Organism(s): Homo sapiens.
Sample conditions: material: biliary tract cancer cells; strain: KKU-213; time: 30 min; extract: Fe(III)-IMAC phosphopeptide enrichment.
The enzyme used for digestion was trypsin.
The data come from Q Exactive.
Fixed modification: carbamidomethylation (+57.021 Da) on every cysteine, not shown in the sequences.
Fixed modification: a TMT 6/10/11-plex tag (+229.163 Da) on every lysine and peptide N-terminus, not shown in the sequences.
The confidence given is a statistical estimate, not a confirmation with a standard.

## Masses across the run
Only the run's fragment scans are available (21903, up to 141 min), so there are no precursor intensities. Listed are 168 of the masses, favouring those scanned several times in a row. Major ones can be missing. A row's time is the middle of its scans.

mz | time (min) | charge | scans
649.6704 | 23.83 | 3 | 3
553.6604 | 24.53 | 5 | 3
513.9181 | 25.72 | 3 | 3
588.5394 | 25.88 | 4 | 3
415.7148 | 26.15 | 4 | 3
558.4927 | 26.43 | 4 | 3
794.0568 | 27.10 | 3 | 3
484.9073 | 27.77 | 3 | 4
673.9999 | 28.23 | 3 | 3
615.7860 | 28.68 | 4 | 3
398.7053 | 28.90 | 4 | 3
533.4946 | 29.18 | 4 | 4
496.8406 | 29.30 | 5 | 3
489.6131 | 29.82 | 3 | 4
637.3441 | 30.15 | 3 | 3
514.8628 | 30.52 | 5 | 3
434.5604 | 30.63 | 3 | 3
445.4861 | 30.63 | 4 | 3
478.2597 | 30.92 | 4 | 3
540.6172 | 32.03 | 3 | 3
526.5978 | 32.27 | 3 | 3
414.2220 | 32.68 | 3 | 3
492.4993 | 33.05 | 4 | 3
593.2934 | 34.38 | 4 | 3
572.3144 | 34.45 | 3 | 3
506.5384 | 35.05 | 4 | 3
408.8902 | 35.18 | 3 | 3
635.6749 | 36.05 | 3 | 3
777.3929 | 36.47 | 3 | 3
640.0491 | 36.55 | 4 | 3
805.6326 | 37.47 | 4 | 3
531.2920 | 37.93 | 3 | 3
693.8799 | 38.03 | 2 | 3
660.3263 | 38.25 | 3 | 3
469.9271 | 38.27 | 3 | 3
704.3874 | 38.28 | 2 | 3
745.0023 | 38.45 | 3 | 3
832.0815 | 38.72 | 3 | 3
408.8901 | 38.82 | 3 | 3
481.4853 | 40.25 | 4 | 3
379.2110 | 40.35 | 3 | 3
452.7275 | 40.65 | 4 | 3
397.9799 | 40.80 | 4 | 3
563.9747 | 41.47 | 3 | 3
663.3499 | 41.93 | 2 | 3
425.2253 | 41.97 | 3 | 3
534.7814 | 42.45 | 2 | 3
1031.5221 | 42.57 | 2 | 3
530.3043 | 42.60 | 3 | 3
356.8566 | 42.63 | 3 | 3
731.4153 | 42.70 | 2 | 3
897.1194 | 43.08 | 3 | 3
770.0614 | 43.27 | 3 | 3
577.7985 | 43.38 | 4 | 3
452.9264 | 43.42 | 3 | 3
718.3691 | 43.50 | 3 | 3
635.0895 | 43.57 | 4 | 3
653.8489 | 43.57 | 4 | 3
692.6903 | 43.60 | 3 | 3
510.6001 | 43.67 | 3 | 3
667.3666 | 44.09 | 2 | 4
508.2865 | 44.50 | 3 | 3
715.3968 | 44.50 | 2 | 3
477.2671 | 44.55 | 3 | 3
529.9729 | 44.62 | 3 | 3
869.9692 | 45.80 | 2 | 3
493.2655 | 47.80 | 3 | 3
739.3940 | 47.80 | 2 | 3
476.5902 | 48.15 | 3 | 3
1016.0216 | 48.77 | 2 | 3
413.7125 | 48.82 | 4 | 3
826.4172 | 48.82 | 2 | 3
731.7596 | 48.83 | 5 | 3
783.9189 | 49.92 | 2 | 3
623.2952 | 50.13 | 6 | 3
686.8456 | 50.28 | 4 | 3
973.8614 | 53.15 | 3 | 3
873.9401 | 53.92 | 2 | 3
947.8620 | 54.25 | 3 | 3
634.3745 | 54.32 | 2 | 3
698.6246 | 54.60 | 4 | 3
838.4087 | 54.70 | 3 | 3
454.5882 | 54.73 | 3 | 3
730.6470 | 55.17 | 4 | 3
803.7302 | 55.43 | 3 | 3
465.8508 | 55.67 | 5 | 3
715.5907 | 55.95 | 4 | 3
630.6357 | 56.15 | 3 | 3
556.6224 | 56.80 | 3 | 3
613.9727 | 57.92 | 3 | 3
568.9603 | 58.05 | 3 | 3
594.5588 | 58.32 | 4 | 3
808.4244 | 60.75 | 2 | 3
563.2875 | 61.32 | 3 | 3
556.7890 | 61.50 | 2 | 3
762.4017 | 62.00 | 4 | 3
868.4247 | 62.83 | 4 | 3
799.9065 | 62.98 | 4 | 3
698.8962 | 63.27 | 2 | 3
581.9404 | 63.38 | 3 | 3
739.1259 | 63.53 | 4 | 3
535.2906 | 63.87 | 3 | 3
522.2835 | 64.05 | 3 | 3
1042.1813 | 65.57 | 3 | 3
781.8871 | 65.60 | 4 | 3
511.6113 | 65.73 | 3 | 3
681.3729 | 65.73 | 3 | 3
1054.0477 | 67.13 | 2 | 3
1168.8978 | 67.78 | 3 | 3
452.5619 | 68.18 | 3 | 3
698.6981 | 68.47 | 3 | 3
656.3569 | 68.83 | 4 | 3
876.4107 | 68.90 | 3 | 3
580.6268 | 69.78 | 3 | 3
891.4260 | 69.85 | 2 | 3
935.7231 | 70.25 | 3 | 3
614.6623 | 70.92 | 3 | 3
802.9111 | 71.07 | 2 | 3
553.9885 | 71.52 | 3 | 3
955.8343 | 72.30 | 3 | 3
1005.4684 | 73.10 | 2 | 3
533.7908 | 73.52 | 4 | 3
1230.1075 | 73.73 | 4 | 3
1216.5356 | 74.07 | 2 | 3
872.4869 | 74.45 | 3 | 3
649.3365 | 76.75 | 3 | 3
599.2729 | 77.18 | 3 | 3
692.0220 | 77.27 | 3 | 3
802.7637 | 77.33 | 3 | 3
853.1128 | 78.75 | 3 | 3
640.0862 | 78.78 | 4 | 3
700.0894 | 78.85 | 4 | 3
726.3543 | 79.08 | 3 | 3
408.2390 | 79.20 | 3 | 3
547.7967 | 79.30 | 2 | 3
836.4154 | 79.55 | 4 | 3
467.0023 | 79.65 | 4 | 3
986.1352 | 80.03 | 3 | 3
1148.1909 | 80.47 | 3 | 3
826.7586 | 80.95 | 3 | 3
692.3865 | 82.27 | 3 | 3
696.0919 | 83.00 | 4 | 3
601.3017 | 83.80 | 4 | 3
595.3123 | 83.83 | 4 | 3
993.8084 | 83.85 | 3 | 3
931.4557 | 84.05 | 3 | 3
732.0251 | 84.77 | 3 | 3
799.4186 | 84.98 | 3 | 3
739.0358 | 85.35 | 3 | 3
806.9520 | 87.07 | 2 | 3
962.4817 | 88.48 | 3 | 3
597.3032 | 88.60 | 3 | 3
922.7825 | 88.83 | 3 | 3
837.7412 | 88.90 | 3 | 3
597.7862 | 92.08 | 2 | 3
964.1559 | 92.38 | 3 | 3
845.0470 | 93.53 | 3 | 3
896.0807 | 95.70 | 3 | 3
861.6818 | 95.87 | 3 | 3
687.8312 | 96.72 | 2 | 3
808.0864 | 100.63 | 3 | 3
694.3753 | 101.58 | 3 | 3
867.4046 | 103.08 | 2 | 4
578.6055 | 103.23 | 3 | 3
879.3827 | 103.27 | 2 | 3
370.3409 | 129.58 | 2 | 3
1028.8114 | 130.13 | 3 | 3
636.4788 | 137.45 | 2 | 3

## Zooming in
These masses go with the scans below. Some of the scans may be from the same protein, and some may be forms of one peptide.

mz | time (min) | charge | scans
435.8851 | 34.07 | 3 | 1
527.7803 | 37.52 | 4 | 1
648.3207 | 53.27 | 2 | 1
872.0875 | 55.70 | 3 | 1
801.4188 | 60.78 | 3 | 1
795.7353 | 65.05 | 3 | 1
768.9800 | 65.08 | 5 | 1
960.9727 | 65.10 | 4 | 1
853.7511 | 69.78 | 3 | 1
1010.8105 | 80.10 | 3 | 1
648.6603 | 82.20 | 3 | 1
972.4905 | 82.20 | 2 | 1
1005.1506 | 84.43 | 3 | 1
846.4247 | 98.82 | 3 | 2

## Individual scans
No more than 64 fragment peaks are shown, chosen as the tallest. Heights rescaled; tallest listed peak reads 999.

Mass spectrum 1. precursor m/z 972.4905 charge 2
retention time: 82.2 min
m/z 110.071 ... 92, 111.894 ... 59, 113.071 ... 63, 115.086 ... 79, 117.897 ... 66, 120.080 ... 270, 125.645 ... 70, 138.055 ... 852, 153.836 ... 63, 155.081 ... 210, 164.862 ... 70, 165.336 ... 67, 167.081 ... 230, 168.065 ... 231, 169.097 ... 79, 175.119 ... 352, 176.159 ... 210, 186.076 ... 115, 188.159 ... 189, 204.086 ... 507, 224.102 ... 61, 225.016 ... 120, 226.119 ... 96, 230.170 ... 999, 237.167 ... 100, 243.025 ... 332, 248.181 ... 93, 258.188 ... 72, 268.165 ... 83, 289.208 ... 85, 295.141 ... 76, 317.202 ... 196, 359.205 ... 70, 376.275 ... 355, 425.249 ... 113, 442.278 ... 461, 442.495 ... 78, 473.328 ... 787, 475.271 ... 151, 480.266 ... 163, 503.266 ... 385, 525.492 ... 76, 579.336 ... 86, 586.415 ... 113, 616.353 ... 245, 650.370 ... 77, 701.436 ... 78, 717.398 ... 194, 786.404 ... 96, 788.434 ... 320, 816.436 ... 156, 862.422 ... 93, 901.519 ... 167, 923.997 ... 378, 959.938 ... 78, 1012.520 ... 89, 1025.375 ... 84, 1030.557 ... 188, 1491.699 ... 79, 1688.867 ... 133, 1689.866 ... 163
Leading candidate: SGELTALEFSAS(+79.97)PGLR (favoured); else SGELTALEFS(+79.97)ASPGLR (outside chance)
Same sequence; the site is what is uncertain.
Source protein: Rho guanine nucleotide exchange factor 5 (ARHGEF5, Q12774)
What each peak is, taking the likeliest candidate: imm F 120.080 | y1 175.119 | whole tag 230.170 | PGL internal 268.165 | a1 289.208 | b1 317.202 | y4-NH3 425.249 | y4 442.278 | a3 475.271 | b3 503.266 | b4 616.353 | b5 717.398 | b6 788.434 | y8-H3PO4 816.436 | b7 901.519 | b8 1030.557

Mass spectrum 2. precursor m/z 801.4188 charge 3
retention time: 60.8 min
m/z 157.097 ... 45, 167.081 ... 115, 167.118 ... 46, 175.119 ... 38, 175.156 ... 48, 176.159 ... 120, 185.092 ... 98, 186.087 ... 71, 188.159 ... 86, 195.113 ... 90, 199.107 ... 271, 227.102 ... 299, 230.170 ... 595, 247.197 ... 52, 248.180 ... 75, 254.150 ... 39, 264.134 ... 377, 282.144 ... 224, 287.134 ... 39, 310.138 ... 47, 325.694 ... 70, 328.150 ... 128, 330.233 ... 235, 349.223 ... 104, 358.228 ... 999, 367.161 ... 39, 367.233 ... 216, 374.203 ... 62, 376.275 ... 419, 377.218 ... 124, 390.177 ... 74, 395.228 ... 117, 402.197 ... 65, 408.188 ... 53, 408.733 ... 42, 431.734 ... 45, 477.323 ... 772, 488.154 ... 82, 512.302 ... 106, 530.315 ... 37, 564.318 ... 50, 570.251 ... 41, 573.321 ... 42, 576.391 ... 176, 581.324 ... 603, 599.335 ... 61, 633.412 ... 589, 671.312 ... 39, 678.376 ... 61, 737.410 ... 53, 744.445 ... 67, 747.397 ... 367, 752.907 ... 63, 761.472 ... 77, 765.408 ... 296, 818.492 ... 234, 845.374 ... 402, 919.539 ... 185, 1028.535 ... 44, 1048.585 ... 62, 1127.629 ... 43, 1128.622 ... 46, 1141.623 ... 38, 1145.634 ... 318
Leading candidate: QPGS(+79.97)PSPPSIPETGQGVTK (uncertain); else QPGSPS(+79.97)PPSIPETGQGVTK (uncertain)
Same sequence; the site is what is uncertain.
Source protein: Zinc finger protein 385A (ZNF385A, Q96PM9)
What each peak is, taking the likeliest candidate: GV internal 157.097 | PS-H2O internal 167.081 | PP-CO internal 167.118 | PS internal 185.092 | GQ internal 186.087 | PP internal 195.113 | PE-CO internal 199.107 | PE internal 227.102 | whole tag 230.170 | PSP-H2O internal 264.134 | PSP internal 282.144 | TGQ internal 287.134 | PET-H2O internal 310.138 | PET internal 328.150 | a1 330.233 | b1 358.228 | y1 376.275 | PPSI internal 395.228 | y2 477.323 | b3 512.302 | y9-H2O 2+ 564.318 | PETGQG internal 570.251 | y9 2+ 573.321 | y3 576.391 | b4-H3PO4 581.324 | y4 633.412 | b5-H3PO4 678.376 | y5-NH3 744.445 | y5 761.472 | b6-H3PO4 765.408 | y6 818.492 | b6-H2O 845.374 | y7 919.539 | y8 1048.585 | y9-H2O 1127.629 | y9 1145.634

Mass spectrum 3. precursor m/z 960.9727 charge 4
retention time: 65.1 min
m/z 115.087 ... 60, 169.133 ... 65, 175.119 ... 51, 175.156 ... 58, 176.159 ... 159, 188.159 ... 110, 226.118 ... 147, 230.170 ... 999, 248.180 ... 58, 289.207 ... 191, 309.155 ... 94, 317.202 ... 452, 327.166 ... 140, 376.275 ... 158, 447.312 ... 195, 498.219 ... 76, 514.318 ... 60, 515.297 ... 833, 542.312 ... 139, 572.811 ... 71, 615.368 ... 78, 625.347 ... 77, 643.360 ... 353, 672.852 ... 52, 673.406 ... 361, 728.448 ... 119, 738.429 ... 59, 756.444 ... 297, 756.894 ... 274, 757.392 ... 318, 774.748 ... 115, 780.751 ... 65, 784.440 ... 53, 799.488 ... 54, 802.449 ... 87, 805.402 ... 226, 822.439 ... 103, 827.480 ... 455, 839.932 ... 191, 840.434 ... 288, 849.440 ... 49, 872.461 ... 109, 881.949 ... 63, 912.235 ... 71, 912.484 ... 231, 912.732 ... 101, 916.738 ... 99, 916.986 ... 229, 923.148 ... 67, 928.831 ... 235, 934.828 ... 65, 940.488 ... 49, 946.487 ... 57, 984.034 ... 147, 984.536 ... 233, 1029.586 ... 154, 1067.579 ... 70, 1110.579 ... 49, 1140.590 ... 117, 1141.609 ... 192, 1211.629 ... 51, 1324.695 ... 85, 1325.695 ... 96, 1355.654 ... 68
Leading candidate: SPQTLAPVGEDAMKT(+79.97)PS(+79.97)PAAEDAREPEAK (secure)
Source protein: Symplekin (SYMPK, Q92797)
What each peak is: PQ internal 226.118 | whole tag 230.170 | a1 289.207 | PQT-H2O internal 309.155 | b1 317.202 | PQT internal 327.166 | y1 376.275 | y2 447.312 | PVGED internal 498.219 | a3 514.318 | y7 2+ 515.297 | b3 542.312 | y8 2+ 572.811 | a4 615.368 | b4-H2O 625.347 | b4 643.360 | y10 2+ 672.852 | y4 673.406 | a5 728.448 | b5-H2O 738.429 | b5 756.444 | y12 2+ 756.894 | y12 2+ 13C 757.392 | y5-H2O 784.440 | a6 799.488 | y5 802.449 | b6 827.480 | y14-H3PO4 2+ 839.932 | y14-H3PO4 2+ 13C 840.434 | b15-H3PO4 2+ 984.034 | b15-H3PO4 2+ 13C 984.536 | y7 1029.586 | b11 1324.695 | b11 13C 1325.695

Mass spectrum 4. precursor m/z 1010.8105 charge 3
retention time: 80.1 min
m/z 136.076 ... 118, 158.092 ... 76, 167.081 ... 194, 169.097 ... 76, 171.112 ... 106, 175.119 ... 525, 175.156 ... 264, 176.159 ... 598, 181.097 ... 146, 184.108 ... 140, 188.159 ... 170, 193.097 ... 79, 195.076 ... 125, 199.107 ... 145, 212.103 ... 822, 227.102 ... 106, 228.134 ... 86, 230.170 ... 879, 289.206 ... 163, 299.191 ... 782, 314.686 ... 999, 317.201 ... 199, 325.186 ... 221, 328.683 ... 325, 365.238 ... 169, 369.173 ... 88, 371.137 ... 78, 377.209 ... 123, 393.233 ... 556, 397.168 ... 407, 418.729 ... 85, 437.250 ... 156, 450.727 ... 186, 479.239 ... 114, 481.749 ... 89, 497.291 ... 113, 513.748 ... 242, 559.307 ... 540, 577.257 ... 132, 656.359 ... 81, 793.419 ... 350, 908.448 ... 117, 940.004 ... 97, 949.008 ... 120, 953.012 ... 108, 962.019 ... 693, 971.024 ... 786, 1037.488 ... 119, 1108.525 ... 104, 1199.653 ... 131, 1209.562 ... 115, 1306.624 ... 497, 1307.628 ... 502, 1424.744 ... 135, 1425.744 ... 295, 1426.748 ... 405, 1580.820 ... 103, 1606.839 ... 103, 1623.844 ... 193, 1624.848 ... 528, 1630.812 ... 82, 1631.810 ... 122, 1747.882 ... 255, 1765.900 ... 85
Leading candidate: YPS(+79.97)PPM(+15.99)GSVSAPNLPTAEDNLEYVR picked at isotope +1 (secure)
Source protein: Crk-like protein (CRKL, P46109)
What each peak is: imm Y 136.076 | y1-NH3 158.092 | y1 175.119 | whole tag 230.170 | PNL internal 325.186 | a1 365.238 | b1 393.233 | y3 437.250 | b3-H3PO4 559.307 | b4-H3PO4 656.359 | y6 793.419 | y7 908.448 | y8 1037.488 | y9 1108.525 | y10 1209.562 | y11 1306.624 | y11 13C 1307.628 | y14 1630.812 | y14 13C 1631.810

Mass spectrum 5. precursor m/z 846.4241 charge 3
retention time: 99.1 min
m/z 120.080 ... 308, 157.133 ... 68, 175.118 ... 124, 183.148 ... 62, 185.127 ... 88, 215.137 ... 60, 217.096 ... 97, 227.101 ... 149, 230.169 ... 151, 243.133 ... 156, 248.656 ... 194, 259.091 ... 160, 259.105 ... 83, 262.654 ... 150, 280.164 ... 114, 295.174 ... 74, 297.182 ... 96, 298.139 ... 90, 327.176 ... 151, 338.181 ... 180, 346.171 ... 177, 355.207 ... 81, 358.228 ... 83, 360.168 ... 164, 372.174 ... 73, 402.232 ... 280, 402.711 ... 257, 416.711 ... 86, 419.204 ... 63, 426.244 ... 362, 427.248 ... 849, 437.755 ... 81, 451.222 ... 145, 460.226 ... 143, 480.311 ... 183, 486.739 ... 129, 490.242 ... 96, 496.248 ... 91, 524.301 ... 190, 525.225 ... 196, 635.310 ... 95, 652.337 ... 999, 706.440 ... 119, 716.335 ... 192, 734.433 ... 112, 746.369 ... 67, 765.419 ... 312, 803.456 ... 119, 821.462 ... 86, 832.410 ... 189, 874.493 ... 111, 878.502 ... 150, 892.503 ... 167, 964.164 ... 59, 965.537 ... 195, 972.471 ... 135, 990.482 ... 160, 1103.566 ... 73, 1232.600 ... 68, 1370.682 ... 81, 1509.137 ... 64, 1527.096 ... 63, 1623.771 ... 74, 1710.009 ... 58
Leading candidate: GAS(+79.97)PPISAIEEFSIIPEAPM(+15.99)R (secure)
Source protein: Rho guanine nucleotide exchange factor 5 (ARHGEF5, Q12774) (or a close relative)
What each peak is: imm F 120.080 | y1 175.118 | whole tag 230.169 | PEA internal 298.139 | y3-CH4SO 355.207 | b2 358.228 | IEE internal 372.174 | y3 419.204 | y4-CH4SO 426.244 | b3-H3PO4 427.248 | y4 490.242 | b4-H3PO4 524.301 | b3 525.225 | y6-CH4SO 652.337 | y6 716.335 | b6-H3PO4 734.433 | y7-CH4SO 765.419 | b7-H3PO4 821.462 | b6 832.410 | y8-CH4SO 878.502 | b8-H3PO4 892.503 | y9-CH4SO 965.537 | b8-H2O 972.471 | b8 990.482 | b9 1103.566 | b10 1232.600 | y12-CH4SO 1370.682

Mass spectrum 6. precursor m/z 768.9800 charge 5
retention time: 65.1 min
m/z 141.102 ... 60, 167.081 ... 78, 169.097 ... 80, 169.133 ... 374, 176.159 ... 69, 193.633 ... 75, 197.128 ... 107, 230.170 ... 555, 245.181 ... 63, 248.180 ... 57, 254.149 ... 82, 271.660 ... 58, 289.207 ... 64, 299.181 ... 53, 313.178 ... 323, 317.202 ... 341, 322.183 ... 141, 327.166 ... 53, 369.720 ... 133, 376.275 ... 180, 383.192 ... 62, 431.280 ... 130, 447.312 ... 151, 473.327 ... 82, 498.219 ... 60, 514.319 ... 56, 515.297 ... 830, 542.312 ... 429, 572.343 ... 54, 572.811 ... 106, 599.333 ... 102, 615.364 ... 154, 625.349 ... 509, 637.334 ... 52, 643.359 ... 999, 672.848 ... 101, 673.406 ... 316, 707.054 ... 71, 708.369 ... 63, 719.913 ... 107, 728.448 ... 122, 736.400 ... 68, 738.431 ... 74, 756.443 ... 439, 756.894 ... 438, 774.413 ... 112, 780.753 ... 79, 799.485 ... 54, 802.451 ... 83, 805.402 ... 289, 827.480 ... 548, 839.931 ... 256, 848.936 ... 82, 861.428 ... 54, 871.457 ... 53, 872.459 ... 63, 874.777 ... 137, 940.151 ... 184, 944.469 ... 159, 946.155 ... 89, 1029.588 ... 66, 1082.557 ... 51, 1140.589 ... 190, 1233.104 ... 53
The same neutral mass as scan 3, at another charge and at about the same time. The peaks in common include scan 3's y2, y4, y5, y7, y7 2+, y8 2+, y10 2+ and y12 2+.
Leading candidate: SPQTLAPVGEDAMKT(+79.97)PS(+79.97)PAAEDAREPEAK (secure)
Source protein: Symplekin (SYMPK, Q92797)
What each peak is: AP-CO internal 141.102 | AP internal 169.097 | PV-CO internal 169.133 | PV internal 197.128 | whole tag 230.170 | PVG internal 254.149 | a1 289.207 | b1 317.202 | PQT internal 327.166 | y1 376.275 | PVGE internal 383.192 | y2 447.312 | PVGED internal 498.219 | a3 514.319 | y7 2+ 515.297 | b3 542.312 | y8 2+ 572.811 | a4 615.364 | b4-H2O 625.349 | y9 2+ 637.334 | b4 643.359 | y10 2+ 672.848 | y4 673.406 | y11 2+ 708.369 | a5 728.448 | b5-H2O 738.431 | b5 756.443 | y12 2+ 756.894 | a6 799.485 | y5 802.451 | b6 827.480 | y14-H3PO4 2+ 839.931 | y7 1029.588

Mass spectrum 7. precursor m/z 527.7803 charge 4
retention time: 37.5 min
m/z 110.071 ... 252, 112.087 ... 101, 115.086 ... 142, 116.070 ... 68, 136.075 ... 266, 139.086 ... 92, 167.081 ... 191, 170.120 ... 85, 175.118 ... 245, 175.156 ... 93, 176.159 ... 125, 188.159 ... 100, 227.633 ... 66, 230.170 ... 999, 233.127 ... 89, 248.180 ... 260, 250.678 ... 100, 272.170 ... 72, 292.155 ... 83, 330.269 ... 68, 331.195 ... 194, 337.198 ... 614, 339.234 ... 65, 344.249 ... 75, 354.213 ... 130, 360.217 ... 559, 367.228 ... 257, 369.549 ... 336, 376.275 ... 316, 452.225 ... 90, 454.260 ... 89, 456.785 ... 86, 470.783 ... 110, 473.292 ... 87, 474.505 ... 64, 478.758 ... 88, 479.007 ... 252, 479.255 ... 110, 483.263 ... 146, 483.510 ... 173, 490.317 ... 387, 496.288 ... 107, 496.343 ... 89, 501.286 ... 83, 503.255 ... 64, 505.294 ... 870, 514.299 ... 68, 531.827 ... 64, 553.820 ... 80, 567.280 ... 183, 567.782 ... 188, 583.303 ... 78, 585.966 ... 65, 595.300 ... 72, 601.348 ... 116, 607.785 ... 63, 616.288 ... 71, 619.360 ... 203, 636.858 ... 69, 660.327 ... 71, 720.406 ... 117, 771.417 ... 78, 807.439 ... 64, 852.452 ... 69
Leading candidate: HSEKS(+79.97)PPSTENK (secure)
Source protein: UPF0547 protein C16orf87 (C16orf87, Q6PH81)
What each peak is: imm H 110.071 | b2 2+ 227.633 | whole tag 230.170 | b3 2+ 292.155 | a1 339.234 | b1 367.228 | y1 376.275 | b2 454.260 | b4 2+ 470.783 | y2-NH3 473.292 | y2 490.317 | b5-H3PO4 2+ 505.294 | b6-H3PO4 2+ 553.820 | b3 583.303 | y3-H2O 601.348 | y3 619.360 | y4 720.406 | y5 807.439

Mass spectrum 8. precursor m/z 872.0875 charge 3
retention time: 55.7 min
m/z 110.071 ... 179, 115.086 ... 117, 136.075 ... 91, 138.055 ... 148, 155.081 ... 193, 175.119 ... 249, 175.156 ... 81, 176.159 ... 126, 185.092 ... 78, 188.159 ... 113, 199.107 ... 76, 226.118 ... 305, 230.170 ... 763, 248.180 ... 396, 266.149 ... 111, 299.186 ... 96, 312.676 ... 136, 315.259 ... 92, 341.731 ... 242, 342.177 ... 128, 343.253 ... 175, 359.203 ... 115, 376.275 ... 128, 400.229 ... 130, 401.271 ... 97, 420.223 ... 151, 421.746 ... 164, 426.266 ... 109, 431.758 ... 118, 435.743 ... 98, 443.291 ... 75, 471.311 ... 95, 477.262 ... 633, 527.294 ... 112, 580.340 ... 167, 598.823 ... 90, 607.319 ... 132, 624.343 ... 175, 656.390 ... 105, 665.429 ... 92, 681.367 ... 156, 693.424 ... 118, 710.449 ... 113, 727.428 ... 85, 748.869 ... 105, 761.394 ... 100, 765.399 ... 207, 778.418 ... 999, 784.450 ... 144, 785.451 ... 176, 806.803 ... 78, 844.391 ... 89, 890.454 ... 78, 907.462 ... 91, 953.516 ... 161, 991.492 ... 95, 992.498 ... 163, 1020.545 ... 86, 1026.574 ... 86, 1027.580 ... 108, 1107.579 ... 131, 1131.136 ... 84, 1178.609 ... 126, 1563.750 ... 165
Leading candidate: GRPGLCT(+79.97)PQCASLEPGPPAPSR (secure)
Source protein: Peroxisomal leader peptide-processing protease (TYSND1, Q2T9J0)
What each peak is: PG internal 155.081 | y1 175.119 | PS internal 185.092 | PQ internal 226.118 | whole tag 230.170 | PPA internal 266.149 | b4 2+ 299.186 | y6 2+ 312.676 | y3-NH3 342.177 | y3 359.203 | PGPPA internal 420.223 | b2-NH3 426.266 | b6 2+ 435.743 | b2 443.291 | b7-H3PO4 2+ 477.262 | y5 527.294 | b4-NH3 580.340 | y6-NH3 607.319 | y6 624.343 | y7 681.367 | b5-NH3 693.424 | b5 710.449 | b12-H3PO4 2+ 748.869 | y8-NH3 761.394 | y8 778.418 | y9 907.462 | b7-H3PO4 953.516 | y10 1020.545 | y11 1107.579 | y12 1178.609 | y15 1563.750

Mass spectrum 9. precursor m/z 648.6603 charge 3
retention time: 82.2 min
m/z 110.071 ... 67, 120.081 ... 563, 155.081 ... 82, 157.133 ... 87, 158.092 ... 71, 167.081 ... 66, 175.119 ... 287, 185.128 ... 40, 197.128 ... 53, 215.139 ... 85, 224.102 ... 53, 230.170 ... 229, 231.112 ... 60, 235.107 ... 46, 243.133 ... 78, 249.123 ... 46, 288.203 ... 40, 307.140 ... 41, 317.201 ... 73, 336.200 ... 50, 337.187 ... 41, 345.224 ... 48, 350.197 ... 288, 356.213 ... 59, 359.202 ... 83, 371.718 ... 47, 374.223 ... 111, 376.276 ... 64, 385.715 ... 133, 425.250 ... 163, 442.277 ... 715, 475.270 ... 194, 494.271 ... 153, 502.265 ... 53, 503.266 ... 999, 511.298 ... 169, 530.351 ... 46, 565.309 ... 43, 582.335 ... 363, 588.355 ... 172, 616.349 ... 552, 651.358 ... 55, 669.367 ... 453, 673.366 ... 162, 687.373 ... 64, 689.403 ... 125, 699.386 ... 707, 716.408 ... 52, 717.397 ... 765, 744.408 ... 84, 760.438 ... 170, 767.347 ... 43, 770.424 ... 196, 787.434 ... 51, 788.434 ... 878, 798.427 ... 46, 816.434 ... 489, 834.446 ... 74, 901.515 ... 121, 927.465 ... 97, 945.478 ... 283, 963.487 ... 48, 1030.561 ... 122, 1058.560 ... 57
Leading candidate: SGELTALEFSAS(+79.97)PGLR (secure)
Source protein: Rho guanine nucleotide exchange factor 5 (ARHGEF5, Q12774)
What each peak is: imm F 120.081 | PG internal 155.081 | AL-CO internal 157.133 | y1-NH3 158.092 | y1 175.119 | AL internal 185.128 | LT-H2O internal 197.128 | LT internal 215.139 | whole tag 230.170 | FS internal 235.107 | EL internal 243.133 | y2 288.203 | b1 317.201 | y3 345.224 | b2-H2O 356.213 | b2 374.223 | y4-NH3 425.250 | y4 442.277 | a3 475.270 | b3 503.266 | y5-H3PO4 511.298 | y6-H3PO4 582.335 | a4 588.355 | b4 616.349 | y7-H3PO4 669.367 | a5 689.403 | b5-H2O 699.386 | b5 717.397 | a6 760.438 | y7 767.347 | b6-H2O 770.424 | b6 788.434 | y8-H3PO4 816.434 | b7 901.515 | y9-H3PO4 945.478 | b8 1030.561 | y10-H3PO4 1058.560

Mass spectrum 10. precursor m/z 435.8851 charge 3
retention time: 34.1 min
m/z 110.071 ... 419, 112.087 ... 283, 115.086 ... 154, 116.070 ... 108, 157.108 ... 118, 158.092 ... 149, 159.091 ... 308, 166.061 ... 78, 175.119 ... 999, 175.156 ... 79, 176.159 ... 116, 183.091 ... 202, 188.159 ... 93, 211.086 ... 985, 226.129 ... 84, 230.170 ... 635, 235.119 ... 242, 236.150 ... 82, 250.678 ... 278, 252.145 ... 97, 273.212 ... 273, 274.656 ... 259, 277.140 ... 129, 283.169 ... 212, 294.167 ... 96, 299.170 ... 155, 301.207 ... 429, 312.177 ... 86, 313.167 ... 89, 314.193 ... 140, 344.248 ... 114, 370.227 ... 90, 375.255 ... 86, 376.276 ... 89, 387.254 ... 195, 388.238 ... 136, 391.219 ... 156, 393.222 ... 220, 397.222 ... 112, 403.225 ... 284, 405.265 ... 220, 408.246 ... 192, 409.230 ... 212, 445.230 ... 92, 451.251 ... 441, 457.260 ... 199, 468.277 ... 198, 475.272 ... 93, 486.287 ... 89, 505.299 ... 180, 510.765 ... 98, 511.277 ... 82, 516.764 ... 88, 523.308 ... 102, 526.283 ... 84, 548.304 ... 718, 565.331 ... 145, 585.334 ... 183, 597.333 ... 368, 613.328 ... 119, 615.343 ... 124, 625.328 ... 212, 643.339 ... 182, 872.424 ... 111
Leading candidate: ASS(+79.97)WPHRR (probable); else AS(+79.97)SWPHRR (outside chance)
Same sequence; the site is what is uncertain.
Source protein: Rho guanine nucleotide exchange factor 5 (ARHGEF5, Q12774)
What each peak is, taking the likeliest candidate: imm H 110.071 | imm R-NH3 112.087 | y1-H2O 157.108 | y1-NH3 158.092 | imm W 159.091 | y1 175.119 | y3-NH3 2+ 226.129 | whole tag 230.170 | PH internal 235.119 | a1 273.212 | y4-NH3 2+ 274.656 | y4 2+ 283.169 | HR internal 294.167 | b1 301.207 | y2-NH3 314.193 | b2-H2O 370.227 | b2 388.238 | PHR internal 391.219 | parent-H3PO4 3+ 403.225 | y3-NH3 451.251 | b3-H3PO4 457.260 | y3 468.277 | y4-NH3 548.304 | y4 565.331 | b4-H3PO4 643.339

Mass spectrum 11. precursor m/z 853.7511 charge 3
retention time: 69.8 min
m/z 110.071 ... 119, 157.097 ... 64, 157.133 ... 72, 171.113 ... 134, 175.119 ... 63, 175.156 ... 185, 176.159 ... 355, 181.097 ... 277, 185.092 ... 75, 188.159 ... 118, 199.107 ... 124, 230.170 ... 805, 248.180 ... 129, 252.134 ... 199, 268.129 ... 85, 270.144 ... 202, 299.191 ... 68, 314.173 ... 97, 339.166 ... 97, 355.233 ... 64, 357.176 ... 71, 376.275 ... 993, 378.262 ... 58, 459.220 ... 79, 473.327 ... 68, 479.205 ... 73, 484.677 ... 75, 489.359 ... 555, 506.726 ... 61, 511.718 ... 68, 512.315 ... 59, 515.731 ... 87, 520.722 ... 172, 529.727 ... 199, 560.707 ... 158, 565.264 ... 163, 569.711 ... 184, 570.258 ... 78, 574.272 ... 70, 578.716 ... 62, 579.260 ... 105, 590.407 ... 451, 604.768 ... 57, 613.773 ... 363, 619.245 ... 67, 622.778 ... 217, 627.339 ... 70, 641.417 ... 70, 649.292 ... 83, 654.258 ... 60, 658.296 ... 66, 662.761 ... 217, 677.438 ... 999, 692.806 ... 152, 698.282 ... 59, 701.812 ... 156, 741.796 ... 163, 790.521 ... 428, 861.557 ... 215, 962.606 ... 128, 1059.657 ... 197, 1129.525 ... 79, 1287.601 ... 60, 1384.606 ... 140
Leading candidate: S(+79.97)GRDY(+79.97)STVSASPTALSTLK (probable); else S(+79.97)GRDYS(+79.97)TVSASPTALSTLK (outside chance)
Same sequence; the site is what is uncertain.
Source protein: Rho guanine nucleotide exchange factor 5 (ARHGEF5, Q12774)
What each peak is, taking the likeliest candidate: SP-CO internal 157.097 | PT-CO internal 171.113 | PT-H2O internal 181.097 | SP internal 185.092 | PT internal 199.107 | whole tag 230.170 | PTA-H2O internal 252.134 | PTA internal 270.144 | b4-H3PO4 2+ 314.173 | ASPT internal 357.176 | y1 376.275 | b6-H3PO4 2+ 479.205 | b5 2+ 484.677 | y2 489.359 | b3-H3PO4 512.315 | b7-H3PO4 2+ 529.727 | b7-H2O 2+ 569.711 | b7 2+ 578.716 | b8-H3PO4 2+ 579.260 | y3 590.407 | b8-H2O 2+ 619.245 | b9-H3PO4 2+ 622.778 | b4-H3PO4 627.339 | b10-H3PO4 2+ 658.296 | b9-H2O 2+ 662.761 | y4 677.438 | b10-H2O 2+ 698.282 | b11-H3PO4 2+ 701.812 | b11-H2O 2+ 741.796 | y5 790.521 | y6 861.557 | y7 962.606 | y8 1059.657

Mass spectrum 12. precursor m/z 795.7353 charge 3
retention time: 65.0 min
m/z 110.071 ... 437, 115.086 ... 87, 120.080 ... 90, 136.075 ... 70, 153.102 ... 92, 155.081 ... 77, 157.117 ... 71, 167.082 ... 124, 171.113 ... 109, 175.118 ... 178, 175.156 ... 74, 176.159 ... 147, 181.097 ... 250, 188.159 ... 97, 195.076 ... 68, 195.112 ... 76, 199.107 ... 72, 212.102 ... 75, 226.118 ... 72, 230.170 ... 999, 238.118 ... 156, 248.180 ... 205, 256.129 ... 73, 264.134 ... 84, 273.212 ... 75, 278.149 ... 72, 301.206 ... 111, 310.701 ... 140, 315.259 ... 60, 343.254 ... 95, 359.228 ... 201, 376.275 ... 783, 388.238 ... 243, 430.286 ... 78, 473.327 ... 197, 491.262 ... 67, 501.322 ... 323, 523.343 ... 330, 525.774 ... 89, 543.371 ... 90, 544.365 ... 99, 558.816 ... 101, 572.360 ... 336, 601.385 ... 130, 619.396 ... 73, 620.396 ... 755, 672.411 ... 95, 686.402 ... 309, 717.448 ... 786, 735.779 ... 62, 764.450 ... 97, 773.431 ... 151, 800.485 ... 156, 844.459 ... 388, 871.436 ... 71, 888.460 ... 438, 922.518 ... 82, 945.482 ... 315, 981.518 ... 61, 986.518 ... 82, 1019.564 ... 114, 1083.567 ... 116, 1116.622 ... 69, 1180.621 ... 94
Leading candidate: ASIANSDGPTAGSQT(+79.97)PPFK picked at isotope +1 (probable); else ASIANSDGPTAGS(+79.97)QTPPFK picked at isotope +1 (outside chance); else ASIANSDGPT(+79.97)AGSQTPPFK picked at isotope +1 (outside chance)
Same sequence; the site is what is uncertain.
Source protein: Phosphatase and actin regulator 2 (PHACTR2, O75167)
What each peak is, taking the likeliest candidate: imm F 120.080 | GP internal 155.081 | PT-CO internal 171.113 | PT-H2O internal 181.097 | PP internal 195.112 | PT internal 199.107 | whole tag 230.170 | GPT-H2O internal 238.118 | GPT internal 256.129 | a1 273.212 | b1 301.206 | y3 2+ 310.701 | y4 2+ 359.228 | y1 376.275 | b2 388.238 | a3 473.327 | b3 501.322 | y2 523.343 | a4 544.365 | b4 572.360 | y3 620.396 | b5 686.402 | y4 717.448 | b6 773.431 | y5-H3PO4 800.485 | b7-NH3 871.436 | b7 888.460 | b8 945.482

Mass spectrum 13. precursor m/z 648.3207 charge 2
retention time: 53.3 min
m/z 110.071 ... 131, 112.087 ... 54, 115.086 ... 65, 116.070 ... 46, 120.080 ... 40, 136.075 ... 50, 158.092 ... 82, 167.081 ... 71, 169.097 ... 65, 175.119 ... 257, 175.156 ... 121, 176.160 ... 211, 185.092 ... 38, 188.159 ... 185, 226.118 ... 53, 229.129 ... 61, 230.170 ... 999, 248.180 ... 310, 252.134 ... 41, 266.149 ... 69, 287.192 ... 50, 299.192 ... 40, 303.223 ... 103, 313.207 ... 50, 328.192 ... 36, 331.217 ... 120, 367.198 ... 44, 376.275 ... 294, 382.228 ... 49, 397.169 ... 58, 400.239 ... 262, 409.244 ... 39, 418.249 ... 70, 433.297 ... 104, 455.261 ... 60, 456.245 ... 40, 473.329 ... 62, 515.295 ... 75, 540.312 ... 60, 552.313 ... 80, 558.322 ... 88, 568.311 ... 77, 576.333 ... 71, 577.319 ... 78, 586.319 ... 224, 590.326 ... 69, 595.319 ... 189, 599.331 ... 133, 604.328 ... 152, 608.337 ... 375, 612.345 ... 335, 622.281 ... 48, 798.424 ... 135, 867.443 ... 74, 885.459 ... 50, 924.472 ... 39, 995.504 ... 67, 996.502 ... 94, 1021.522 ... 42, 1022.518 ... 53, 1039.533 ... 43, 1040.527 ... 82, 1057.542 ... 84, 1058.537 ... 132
Leading candidate: TS(+79.97)WPPATAR (probable); else T(+79.97)SWPPATAR (outside chance)
Same sequence; the site is what is uncertain.
Source protein: Rho guanine nucleotide exchange factor 5 (ARHGEF5, Q12774)
What each peak is, taking the likeliest candidate: imm R-NH3 112.087 | y1-NH3 158.092 | y1 175.119 | y2-NH3 229.129 | whole tag 230.170 | PPA internal 266.149 | a1 303.223 | b1 331.217 | PPAT internal 367.198 | b2-H3PO4 400.239 | y5 515.295 | b3-H3PO4 586.319 | y6-NH3 595.319 | parent-H3PO4 2+ 599.331 | y6 612.345 | y7 798.424 | y8-H3PO4 867.443

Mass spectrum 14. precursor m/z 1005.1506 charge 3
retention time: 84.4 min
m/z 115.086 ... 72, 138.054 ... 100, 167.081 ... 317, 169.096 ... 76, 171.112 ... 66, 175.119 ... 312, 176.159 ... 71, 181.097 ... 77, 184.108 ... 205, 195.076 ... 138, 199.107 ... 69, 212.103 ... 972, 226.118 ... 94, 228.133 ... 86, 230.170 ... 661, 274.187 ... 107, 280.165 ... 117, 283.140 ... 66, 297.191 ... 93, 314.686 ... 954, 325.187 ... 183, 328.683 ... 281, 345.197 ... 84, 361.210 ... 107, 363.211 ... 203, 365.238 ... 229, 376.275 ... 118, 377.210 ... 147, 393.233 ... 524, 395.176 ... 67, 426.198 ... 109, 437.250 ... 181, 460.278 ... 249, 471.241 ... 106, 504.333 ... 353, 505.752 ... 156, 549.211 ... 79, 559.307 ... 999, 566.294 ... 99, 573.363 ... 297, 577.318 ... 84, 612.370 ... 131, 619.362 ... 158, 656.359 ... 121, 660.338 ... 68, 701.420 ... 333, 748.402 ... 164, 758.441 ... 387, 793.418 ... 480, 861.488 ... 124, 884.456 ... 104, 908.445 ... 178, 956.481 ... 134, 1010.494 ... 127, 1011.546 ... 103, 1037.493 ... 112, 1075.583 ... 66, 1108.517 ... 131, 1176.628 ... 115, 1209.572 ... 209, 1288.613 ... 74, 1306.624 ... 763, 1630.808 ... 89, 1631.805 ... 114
Leading candidate: YPS(+79.97)PPMGSVSAPNLPTAEDNLEYVR (secure)
Source protein: Crk-like protein (CRKL, P46109)
What each peak is: y1 175.119 | whole tag 230.170 | y2 274.187 | APN internal 283.140 | PNL internal 325.187 | a1 365.238 | b1 393.233 | y3 437.250 | b3-H3PO4 559.307 | y4 566.294 | b4-H3PO4 656.359 | y6 793.418 | b6-H3PO4 884.456 | y7 908.445 | y8 1037.493 | y9 1108.517 | y10 1209.572 | y11-H2O 1288.613 | y11 1306.624 | y14 1630.808 | y14 13C 1631.805

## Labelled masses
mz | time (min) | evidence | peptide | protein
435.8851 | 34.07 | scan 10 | ASS(+79.97)WPHRR (site uncertain) | ARHGEF5
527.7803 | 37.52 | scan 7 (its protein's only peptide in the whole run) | HSEKS(+79.97)PPSTENK | C16orf87 (rests on one peptide)
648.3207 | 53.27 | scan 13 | TS(+79.97)WPPATAR (site uncertain) | ARHGEF5
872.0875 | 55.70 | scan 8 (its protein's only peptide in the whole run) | GRPGLCT(+79.97)PQCASLEPGPPAPSR | TYSND1 (rests on one peptide)
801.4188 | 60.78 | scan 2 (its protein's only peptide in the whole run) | QPGS(+79.97)PSPPSIPETGQGVTK (site uncertain) | ZNF385A (rests on one peptide)
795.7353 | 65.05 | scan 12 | ASIANSDGPTAGSQT(+79.97)PPFK picked at isotope +1 (site uncertain) | PHACTR2
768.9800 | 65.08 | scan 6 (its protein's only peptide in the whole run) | SPQTLAPVGEDAMKT(+79.97)PS(+79.97)PAAEDAREPEAK | SYMPK (rests on one peptide)
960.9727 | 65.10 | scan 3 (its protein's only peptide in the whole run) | SPQTLAPVGEDAMKT(+79.97)PS(+79.97)PAAEDAREPEAK | SYMPK (rests on one peptide)
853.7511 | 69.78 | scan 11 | S(+79.97)GRDY(+79.97)STVSASPTALSTLK (site uncertain) | ARHGEF5
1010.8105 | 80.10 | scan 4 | YPS(+79.97)PPM(+15.99)GSVSAPNLPTAEDNLEYVR picked at isotope +1 | CRKL
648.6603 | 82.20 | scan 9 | SGELTALEFSAS(+79.97)PGLR | ARHGEF5
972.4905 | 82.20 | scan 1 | SGELTALEFSAS(+79.97)PGLR (site uncertain) | ARHGEF5
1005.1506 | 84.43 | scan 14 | YPS(+79.97)PPMGSVSAPNLPTAEDNLEYVR | CRKL
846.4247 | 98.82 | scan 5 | GAS(+79.97)PPISAIEEFSIIPEAPM(+15.99)R | ARHGEF5 (or a close relative)

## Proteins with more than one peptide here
- Scans 1, 5, 9, 10, 11 and 13: 5 peptides of Rho guanine nucleotide exchange factor 5 (ARHGEF5, Q12774). These scans cover residues 9-29, 652-670, 896-904, 1002-1009 and 1394-1409 of its 1597 residues. 1 of the peptides could also come from a close relative.